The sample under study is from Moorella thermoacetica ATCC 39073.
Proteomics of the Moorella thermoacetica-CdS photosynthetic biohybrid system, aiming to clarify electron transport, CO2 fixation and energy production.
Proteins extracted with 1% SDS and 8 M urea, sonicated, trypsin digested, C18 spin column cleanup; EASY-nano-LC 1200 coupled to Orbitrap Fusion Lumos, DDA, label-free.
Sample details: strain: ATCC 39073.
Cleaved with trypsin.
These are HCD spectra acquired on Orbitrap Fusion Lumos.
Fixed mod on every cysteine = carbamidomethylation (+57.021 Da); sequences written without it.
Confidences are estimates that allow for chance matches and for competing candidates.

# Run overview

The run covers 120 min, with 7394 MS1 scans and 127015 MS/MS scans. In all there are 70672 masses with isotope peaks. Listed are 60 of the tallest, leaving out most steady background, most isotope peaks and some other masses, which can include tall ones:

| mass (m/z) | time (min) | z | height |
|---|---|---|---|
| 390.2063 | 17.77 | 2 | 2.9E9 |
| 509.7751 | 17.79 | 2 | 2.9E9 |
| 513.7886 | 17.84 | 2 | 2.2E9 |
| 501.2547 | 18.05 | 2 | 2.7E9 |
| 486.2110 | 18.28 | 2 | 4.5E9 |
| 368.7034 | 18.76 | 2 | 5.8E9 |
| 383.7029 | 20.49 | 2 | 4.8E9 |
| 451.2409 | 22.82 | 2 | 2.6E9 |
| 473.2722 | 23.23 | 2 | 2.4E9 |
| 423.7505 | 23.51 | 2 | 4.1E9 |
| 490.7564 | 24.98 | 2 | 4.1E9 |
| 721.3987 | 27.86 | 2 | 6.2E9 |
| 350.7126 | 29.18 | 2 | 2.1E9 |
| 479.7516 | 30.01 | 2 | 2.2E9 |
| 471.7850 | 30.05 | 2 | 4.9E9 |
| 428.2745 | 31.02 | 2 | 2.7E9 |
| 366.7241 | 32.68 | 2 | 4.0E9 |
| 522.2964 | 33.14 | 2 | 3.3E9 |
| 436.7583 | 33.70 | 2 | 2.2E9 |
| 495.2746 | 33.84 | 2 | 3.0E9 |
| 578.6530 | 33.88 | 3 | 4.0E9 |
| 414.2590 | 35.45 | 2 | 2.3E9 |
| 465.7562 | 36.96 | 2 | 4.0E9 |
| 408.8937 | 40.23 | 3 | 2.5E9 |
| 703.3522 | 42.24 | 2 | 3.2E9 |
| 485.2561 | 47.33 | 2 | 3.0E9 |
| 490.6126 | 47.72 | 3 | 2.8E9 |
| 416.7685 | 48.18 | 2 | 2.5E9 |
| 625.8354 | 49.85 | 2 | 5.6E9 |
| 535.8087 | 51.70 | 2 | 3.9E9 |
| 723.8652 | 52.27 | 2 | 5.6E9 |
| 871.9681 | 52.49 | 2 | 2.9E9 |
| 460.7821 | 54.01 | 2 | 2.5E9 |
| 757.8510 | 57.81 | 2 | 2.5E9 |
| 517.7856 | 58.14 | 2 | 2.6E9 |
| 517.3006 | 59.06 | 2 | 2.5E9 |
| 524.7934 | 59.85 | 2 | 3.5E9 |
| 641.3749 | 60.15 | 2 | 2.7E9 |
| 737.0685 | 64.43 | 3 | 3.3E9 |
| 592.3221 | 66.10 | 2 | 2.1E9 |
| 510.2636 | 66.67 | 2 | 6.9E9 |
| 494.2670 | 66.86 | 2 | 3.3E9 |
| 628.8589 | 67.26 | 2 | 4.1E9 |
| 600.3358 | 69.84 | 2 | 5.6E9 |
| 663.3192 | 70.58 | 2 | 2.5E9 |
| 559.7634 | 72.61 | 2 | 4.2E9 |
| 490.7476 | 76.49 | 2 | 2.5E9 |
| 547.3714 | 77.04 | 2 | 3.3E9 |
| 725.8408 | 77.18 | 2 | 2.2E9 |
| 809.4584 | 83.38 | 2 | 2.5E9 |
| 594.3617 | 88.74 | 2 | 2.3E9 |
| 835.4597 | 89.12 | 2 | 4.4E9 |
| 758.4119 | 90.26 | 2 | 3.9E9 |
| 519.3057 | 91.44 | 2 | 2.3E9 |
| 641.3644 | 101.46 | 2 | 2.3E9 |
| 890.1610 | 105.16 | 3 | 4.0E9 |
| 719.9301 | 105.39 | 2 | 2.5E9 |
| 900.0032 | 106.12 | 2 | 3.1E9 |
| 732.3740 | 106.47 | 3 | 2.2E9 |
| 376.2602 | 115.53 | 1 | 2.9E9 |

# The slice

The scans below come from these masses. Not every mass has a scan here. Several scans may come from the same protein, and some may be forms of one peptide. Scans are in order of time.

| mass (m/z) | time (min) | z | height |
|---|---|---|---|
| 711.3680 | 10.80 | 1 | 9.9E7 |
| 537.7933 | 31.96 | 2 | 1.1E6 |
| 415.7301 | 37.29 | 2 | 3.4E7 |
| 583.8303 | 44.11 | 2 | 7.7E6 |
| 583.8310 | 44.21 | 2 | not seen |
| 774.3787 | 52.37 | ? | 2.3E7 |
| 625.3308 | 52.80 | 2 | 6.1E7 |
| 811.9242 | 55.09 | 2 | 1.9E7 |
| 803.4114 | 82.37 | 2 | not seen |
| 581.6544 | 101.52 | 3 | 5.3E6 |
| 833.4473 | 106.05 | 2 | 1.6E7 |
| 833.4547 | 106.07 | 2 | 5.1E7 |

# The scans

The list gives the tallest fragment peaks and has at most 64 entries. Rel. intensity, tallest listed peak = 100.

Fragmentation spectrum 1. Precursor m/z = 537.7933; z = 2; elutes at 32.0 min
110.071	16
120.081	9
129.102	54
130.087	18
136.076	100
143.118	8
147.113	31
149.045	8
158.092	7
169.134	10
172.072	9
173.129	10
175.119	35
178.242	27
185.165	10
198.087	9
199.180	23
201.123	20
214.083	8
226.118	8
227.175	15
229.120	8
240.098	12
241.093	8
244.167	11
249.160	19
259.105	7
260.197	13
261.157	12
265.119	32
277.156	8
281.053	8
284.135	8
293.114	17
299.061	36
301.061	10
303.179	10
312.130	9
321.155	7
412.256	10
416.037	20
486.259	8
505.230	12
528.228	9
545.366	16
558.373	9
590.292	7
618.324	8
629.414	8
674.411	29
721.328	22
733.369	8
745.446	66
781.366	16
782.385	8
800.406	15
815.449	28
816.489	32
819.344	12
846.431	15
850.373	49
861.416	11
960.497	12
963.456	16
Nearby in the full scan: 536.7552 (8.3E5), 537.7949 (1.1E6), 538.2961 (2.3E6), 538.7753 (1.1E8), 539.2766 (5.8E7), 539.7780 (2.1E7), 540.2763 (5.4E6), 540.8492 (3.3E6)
Ranked matches:
#1 GGGSAAETALLK, 0.99
Protein: Spore germination protein-like protein (Moth_2506, Q2RFK1)
Peak identities: y1-H2O (129.102), y1-NH3 (130.087), y1 (147.113), b3 (172.072), b4-H2O (241.093), b4 (259.105), y2 (260.197), b5-H2O (312.130), y5 (545.366), y6 (674.411), y7 (745.446), y8 (816.489)

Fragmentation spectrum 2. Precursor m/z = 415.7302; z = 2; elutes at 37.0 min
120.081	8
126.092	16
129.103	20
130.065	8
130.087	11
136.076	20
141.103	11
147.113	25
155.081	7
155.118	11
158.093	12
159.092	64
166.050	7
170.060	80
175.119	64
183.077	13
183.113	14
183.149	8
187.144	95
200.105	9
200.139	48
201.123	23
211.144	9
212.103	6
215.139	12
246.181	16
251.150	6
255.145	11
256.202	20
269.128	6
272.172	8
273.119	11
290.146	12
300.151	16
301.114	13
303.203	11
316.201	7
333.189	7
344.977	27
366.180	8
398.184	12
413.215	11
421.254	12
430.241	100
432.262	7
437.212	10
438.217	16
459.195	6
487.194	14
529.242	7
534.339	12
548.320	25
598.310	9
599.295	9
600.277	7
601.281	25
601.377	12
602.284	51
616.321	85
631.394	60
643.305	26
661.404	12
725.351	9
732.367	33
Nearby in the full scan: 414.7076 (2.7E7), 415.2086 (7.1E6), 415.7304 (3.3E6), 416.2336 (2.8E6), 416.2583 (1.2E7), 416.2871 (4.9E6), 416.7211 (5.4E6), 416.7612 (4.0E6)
Ranked matches:
#1 TIWPGTR, 0.90
Protein: Spore germination protein-like protein (Moth_2506, Q2RFK1)
Peak identities: y1-NH3 (158.093), immonium W (159.092), y1 (175.119), a2 (187.144), b2 (215.139), y5-NH3 2+ (300.151), y3 (333.189), y4-NH3 (413.215), y4 (430.241), y5-H2O (598.310), y5-NH3 (599.295), y5 (616.321)

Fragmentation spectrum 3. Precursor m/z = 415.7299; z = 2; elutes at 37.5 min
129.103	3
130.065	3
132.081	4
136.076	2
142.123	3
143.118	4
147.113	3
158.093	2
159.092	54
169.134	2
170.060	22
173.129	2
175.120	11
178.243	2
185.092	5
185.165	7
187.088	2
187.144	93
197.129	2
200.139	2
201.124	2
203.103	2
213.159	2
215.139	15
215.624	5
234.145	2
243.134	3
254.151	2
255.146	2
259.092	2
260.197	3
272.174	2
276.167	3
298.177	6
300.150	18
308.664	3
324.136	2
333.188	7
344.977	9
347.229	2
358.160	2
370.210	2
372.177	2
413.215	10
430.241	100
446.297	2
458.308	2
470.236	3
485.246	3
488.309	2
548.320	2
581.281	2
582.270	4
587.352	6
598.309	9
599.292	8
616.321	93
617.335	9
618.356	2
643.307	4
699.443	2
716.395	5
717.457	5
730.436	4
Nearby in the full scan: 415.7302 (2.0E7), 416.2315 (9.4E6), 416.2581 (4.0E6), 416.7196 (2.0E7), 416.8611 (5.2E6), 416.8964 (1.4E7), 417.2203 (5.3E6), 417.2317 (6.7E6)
The same precursor as scan 2 and at about the same time. The peaks in common include that scan's b2, y1, y3, y4 and y5.
Ranked matches:
#1 TIWPGTR, 0.99
Protein: Spore germination protein-like protein (Moth_2506, Q2RFK1)
Peak identities: y1-NH3 (158.093), immonium W (159.092), y1 (175.120), a2 (187.144), b2-H2O (197.129), b2 (215.139), y4 2+ (215.624), y2 (276.167), y5-NH3 2+ (300.150), y5 2+ (308.664), y3 (333.188), y4-NH3 (413.215), y4 (430.241), y5-H2O (598.309), y5-NH3 (599.292), y5 (616.321)
Likely also present: IEELLGR (2+, m/z 415.24): b2 (243.134), b3 (372.177), y4 (458.308), y5 (587.352), y6 (716.395)

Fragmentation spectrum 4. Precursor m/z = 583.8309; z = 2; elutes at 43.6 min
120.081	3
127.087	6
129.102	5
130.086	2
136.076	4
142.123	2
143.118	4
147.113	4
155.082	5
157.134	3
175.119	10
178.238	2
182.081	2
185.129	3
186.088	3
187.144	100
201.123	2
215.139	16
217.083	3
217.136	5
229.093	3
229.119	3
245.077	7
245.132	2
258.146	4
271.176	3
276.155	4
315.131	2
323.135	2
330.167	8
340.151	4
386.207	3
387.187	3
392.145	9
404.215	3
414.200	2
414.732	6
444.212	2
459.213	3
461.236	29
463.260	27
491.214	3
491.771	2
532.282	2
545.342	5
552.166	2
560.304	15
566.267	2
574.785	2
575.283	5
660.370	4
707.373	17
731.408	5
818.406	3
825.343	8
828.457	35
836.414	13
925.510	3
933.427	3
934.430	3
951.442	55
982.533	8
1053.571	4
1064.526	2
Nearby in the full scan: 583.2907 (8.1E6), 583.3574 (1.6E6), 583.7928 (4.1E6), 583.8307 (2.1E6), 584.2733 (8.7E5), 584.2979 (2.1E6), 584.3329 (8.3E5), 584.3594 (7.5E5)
Ranked matches:
#1 LAGPPADSGLIR, 0.99
Protein: Spore germination protein-like protein (Moth_2506, Q2RFK1)
Peak identities: a2 (157.134), y1 (175.119), b2 (185.129), int SGL (258.146), y2-NH3 (271.176), y8 2+ (414.732), y9 2+ (463.260), y10 2+ (491.771), y5 (545.342), y6 (660.370), y7 (731.408), y8 (828.457), y9 (925.510), y10 (982.533), y11 (1053.571)

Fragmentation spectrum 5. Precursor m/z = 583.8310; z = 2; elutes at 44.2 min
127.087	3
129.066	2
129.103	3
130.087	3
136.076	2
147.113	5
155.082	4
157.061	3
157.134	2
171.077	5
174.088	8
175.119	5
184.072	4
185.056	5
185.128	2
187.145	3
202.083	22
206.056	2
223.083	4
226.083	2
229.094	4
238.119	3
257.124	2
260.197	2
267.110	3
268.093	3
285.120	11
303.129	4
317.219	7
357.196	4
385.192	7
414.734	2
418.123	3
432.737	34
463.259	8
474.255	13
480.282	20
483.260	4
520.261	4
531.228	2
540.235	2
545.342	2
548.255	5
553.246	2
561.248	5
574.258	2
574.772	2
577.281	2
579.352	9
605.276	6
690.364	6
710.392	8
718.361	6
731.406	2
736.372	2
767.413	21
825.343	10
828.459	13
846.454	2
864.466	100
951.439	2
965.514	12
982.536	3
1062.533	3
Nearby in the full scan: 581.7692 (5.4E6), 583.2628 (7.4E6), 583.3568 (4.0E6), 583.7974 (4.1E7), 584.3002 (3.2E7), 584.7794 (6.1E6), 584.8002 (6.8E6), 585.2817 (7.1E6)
The same precursor as scan 4. The peaks in common include scan 4's b2, y1, y5, y7, y8, y8 2+, y9 2+ and y10.
Ranked matches:
#1 LAGPPADSGLIR, 0.90
Protein: Spore germination protein-like protein (Moth_2506, Q2RFK1)
Peak identities: a2 (157.134), y1 (175.119), b2 (185.128), y8 2+ (414.734), y9 2+ (463.259), y10-NH3 2+ (483.260), y5 (545.342), y7 (731.406), y8 (828.459), y10-NH3 (965.514), y10 (982.536)

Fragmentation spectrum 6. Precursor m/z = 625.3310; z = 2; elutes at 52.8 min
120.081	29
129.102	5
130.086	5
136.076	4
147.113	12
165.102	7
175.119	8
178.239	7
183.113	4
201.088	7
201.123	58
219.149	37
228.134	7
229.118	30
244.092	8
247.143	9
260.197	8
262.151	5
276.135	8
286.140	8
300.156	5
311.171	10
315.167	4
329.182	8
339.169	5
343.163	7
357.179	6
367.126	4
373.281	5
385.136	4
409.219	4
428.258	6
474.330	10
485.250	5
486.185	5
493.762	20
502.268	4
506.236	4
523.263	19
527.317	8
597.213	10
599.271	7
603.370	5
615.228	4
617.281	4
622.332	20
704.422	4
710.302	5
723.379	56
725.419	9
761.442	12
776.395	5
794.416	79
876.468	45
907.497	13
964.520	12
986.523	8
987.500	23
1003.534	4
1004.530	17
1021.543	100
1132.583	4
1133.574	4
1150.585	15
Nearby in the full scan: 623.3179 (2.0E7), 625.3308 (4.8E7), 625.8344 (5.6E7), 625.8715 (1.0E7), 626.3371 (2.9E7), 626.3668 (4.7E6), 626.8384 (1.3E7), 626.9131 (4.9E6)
Ranked matches:
#1 VEGGLATVNFSR, 0.99
Protein: Spore germination protein-like protein (Moth_2506, Q2RFK1)
Peak identities: immonium F (120.081), y1 (175.119), a2 (201.123), int GGL (228.134), b2 (229.118), int EGG (244.092), y2 (262.151), b3 (286.140), a4 (315.167), b4 (343.163), int EGGL (357.179), y3 (409.219), y10-H2O 2+ (502.268), y4-NH3 (506.236), y4 (523.263), y5 (622.332), y6 (723.379), y7 (794.416), y8 (907.497), y9 (964.520), y10-H2O (1003.534), y10 (1021.543), y11-H2O (1132.583), y11 (1150.585)

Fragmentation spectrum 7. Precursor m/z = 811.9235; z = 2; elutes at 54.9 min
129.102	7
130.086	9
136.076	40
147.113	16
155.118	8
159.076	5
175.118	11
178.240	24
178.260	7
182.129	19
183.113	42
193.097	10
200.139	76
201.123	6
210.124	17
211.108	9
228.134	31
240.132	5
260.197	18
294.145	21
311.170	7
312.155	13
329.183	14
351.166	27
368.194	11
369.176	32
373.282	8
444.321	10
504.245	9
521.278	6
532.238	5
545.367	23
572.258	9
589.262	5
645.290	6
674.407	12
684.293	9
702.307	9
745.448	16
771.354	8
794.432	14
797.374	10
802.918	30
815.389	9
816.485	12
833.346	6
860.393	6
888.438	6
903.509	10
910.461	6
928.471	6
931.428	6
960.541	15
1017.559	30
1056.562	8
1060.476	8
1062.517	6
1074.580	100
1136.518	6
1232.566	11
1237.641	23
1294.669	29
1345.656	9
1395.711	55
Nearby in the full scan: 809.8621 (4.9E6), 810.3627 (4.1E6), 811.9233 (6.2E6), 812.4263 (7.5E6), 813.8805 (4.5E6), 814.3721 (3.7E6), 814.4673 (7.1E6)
Against scan 1, the neutral mass is about 548.26 Da heavier. The peaks in common include that scan's y1, y2, y5, y6, y7 and y8.
Ranked matches:
#1 QVTGYGGGSAAETALLK, 0.99
Protein: Spore germination protein-like protein (Moth_2506, Q2RFK1)
Peak identities: y1-H2O (129.102), y1-NH3 (130.086), immonium Y (136.076), y1 (147.113), int TG (159.076), int VT-H2O (183.113), a2 (200.139), int VT (201.123), b2-H2O (210.124), b2-NH3 (211.108), b2 (228.134), y2 (260.197), b3-H2O (311.170), b3-NH3 (312.155), b3 (329.183), b4-H2O (368.194), b4-NH3 (369.176), y3 (373.282), y4 (444.321), b5-NH3 (532.238), y5 (545.367), b6-NH3 (589.262), y6 (674.407), y7 (745.448), prec-H2O 2+ (802.918), y8 (816.485), b10-H2O (860.393), y9 (903.509), b11-H2O (931.428), y10 (960.541), y11 (1017.559), y12-H2O (1056.562), b12-H2O (1060.476), y12 (1074.580), b14-H2O (1232.566), y13 (1237.641), y14 (1294.669), b15-H2O (1345.656), y15 (1395.711)

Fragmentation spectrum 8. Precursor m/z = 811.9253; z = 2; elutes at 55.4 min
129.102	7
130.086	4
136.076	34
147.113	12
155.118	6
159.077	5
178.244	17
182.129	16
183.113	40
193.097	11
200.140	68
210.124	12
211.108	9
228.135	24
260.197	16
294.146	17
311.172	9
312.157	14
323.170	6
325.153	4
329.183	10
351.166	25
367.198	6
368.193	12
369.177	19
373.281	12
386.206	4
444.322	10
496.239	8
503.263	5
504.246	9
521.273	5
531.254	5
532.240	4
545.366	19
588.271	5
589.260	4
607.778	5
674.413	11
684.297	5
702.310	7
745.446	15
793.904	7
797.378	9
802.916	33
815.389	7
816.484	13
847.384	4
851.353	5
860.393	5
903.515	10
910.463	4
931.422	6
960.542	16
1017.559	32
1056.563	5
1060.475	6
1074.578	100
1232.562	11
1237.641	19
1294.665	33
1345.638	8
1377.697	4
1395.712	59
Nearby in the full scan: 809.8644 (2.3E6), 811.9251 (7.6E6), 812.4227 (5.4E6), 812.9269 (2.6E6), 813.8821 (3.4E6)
Same precursor as scan 7 and at about the same time. The peaks in common include scan 7's y8, y9, y10, y11, y12, y13, y14 and y15.
Ranked matches:
#1 QVTGYGGGSAAETALLK, 0.99
Protein: Spore germination protein-like protein (Moth_2506, Q2RFK1)
Peak identities: y1-H2O (129.102), y1-NH3 (130.086), immonium Y (136.076), y1 (147.113), int TG (159.077), a2 (200.140), b2-H2O (210.124), b2-NH3 (211.108), b2 (228.135), y2 (260.197), b3-H2O (311.172), b3-NH3 (312.157), b3 (329.183), b4-H2O (368.193), b4-NH3 (369.177), y3 (373.281), b4 (386.206), y4 (444.322), b5-H2O (531.254), b5-NH3 (532.240), y5 (545.366), b6-NH3 (589.260), y6 (674.413), y7 (745.446), prec-H2O 2+ (802.916), y8 (816.484), b10-H2O (860.393), y9 (903.515), b11-H2O (931.422), y10 (960.542), y11 (1017.559), y12-H2O (1056.563), b12-H2O (1060.475), y12 (1074.578), b14-H2O (1232.562), y13 (1237.641), y14 (1294.665), b15-H2O (1345.638), y15-H2O (1377.697), y15 (1395.712)

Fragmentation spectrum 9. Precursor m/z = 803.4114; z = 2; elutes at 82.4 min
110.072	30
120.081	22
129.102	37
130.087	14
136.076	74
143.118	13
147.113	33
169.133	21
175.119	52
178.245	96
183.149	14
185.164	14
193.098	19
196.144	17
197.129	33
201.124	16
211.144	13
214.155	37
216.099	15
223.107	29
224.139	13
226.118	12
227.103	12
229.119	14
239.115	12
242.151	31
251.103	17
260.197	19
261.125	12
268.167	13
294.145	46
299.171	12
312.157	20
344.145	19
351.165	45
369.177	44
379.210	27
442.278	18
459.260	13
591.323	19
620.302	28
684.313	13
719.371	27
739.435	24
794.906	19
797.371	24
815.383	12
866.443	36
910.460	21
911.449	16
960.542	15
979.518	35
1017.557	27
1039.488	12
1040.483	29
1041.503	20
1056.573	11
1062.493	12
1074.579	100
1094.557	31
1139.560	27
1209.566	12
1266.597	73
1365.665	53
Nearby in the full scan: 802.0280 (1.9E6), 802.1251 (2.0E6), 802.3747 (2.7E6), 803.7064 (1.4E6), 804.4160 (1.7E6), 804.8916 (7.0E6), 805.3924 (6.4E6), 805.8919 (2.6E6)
Against scan 7, this peptide measures about 17.02 Da lighter. Shared peaks include that scan's y1, y2, y10, y11 and y12. Moved by the same mass: scan 7's b3 to 312.157.
Ranked matches:
#1 [-17.0265]-QVTGYGGGSAAETALLK, 0.90
Protein: Spore germination protein-like protein (Moth_2506, Q2RFK1)
Peak identities: y1-H2O (129.102), y1-NH3 (130.087), immonium Y (136.076), y1 (147.113), b2-H2O (193.098), int GSA (216.099), y2 (260.197), b3-H2O (294.145), b3 (312.157), b4-H2O (351.165), b4 (369.177), y10 (960.542), y11 (1017.557), y12-H2O (1056.573), y12 (1074.579)

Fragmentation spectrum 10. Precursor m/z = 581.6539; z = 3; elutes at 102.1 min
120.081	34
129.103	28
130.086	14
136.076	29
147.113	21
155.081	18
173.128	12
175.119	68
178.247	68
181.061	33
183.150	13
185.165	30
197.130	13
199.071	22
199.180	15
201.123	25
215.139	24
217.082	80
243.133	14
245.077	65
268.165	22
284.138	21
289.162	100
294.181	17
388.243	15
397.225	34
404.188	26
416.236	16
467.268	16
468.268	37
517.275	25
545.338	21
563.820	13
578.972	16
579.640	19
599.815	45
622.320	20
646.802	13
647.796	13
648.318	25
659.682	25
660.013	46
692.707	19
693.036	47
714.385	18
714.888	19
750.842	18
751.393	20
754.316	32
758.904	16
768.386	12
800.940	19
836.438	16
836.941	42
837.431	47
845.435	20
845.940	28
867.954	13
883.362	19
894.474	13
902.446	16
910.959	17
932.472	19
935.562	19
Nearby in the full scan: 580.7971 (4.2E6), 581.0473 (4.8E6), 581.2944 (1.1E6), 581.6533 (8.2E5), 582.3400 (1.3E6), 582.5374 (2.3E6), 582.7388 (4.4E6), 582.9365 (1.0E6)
Ranked matches:
#1 AAVLALLAGPPADSGLIR, carrying a calcium ion in place of two protons (+37.947 Da) at an undetermined site, 0.30
#2 none of these, 0.70
Protein: Spore germination protein-like protein (Moth_2506, Q2RFK1), if the peptide is right
Peak identities: y1 (175.119), y5 (545.338), y15 2+ (751.393), y16 2+ (800.940)

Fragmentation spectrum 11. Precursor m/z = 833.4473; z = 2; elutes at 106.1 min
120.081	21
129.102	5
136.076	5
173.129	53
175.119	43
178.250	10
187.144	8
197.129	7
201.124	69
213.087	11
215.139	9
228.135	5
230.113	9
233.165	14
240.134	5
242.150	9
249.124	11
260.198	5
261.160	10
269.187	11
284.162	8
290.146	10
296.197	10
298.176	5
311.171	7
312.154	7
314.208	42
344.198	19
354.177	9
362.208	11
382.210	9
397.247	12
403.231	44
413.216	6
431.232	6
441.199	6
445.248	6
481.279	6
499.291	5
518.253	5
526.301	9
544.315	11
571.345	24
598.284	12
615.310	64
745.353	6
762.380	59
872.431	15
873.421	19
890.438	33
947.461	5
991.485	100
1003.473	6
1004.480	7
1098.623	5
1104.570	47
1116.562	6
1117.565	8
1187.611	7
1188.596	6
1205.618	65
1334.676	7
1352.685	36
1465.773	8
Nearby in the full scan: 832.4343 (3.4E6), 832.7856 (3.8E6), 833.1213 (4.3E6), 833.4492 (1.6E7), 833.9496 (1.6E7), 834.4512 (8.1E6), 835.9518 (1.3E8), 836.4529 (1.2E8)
Ranked matches:
#1 SLLFTLTQFPDIDR, 0.99
Protein: Spore germination protein-like protein (Moth_2506, Q2RFK1)
Peak identities: immonium F (120.081), a2 (173.129), y1 (175.119), int TL-CO (187.144), int TL-H2O (197.129), b2 (201.124), int PD (213.087), int TL (215.139), int TQ (230.113), int LF-CO (233.165), int FT (249.124), int LF (261.160), y2 (290.146), b3-H2O (296.197), b3 (314.208), int LFT-H2O (344.198), int LFT (362.208), y3 (403.231), int PDID (441.199), y4 (518.253), b5-H2O (544.315), y5-NH3 (598.284), y5 (615.310), y6-NH3 (745.353), y6 (762.380), y7-H2O (872.431), y7 (890.438), y8 (991.485), y9 (1104.570), y10-H2O (1187.611), y10-NH3 (1188.596), y10 (1205.618), y11-H2O (1334.676), y11 (1352.685), y12 (1465.773)
Likely also present: AAVASVAAATQLNLVLMADDPDVLK (3+, m/z 832.78): b3 (242.150), y2 (260.198), b6 (499.291), y5 (571.345), y9 (1003.473), y10 (1116.562)

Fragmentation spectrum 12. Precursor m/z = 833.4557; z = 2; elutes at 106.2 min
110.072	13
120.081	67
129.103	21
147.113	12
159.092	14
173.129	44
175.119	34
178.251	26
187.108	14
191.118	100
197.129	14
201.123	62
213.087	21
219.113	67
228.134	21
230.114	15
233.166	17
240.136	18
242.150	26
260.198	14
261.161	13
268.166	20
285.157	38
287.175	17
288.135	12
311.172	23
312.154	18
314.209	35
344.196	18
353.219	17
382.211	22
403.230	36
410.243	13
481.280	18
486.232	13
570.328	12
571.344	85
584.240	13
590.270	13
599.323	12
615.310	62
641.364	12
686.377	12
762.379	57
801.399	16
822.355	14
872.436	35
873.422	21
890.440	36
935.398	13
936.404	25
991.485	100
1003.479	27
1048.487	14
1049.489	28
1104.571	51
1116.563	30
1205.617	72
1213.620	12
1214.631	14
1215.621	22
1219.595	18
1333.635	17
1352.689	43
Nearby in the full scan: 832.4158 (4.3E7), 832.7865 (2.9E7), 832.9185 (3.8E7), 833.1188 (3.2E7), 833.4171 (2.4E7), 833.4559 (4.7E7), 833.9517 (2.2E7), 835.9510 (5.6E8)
The same precursor as scan 11 and at about the same time. The peaks in common include that scan's y3, y5, y6, y7, y8, y9, y10 and y11.
Ranked matches:
#1 SLLFTLTQFPDIDR, 0.90
Protein: Spore germination protein-like protein (Moth_2506, Q2RFK1)
Peak identities: immonium F (120.081), a2 (173.129), y1 (175.119), b2 (201.123), int PD (213.087), int TQ (230.114), int LF-CO (233.166), int LF (261.161), b3 (314.209), y3 (403.230), y5 (615.310), y6 (762.379), y7 (890.440), y8 (991.485), y9 (1104.571), y10 (1205.617), y11 (1352.689)

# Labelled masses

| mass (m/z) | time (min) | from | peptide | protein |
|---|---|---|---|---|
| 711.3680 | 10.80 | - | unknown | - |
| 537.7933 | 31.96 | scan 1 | GGGSAAETALLK | Spore germination protein-like protein (Q2RFK1) |
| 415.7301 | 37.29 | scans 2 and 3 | TIWPGTR | Spore germination protein-like protein (Q2RFK1) |
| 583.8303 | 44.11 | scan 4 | LAGPPADSGLIR | Spore germination protein-like protein (Q2RFK1) |
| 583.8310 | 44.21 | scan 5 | LAGPPADSGLIR | Spore germination protein-like protein (Q2RFK1) |
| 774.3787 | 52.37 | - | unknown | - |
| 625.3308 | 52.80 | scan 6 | VEGGLATVNFSR | Spore germination protein-like protein (Q2RFK1) |
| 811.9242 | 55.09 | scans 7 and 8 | QVTGYGGGSAAETALLK | Spore germination protein-like protein (Q2RFK1) |
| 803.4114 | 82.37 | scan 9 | [-17.0265]-QVTGYGGGSAAETALLK | Spore germination protein-like protein (Q2RFK1) |
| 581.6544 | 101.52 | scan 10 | AAVLALLAGPPADSGLIR with a calcium ion in place of two protons (+37.947 Da) (unlocalised) (only a guess) | Spore germination protein-like protein (Q2RFK1), if the peptide is right |
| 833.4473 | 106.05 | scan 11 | SLLFTLTQFPDIDR | Spore germination protein-like protein (Q2RFK1) |
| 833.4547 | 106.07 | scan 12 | SLLFTLTQFPDIDR | Spore germination protein-like protein (Q2RFK1) |

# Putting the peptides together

- Scans 1, 2, 3, 4, 5, 6, 7, 8, 9, 11 and 12: 6 peptides of Spore germination protein-like protein (Moth_2506, Q2RFK1). These scans cover residues 228-246 and 252-294 of its 328 residues. Scan 10 may belong here too.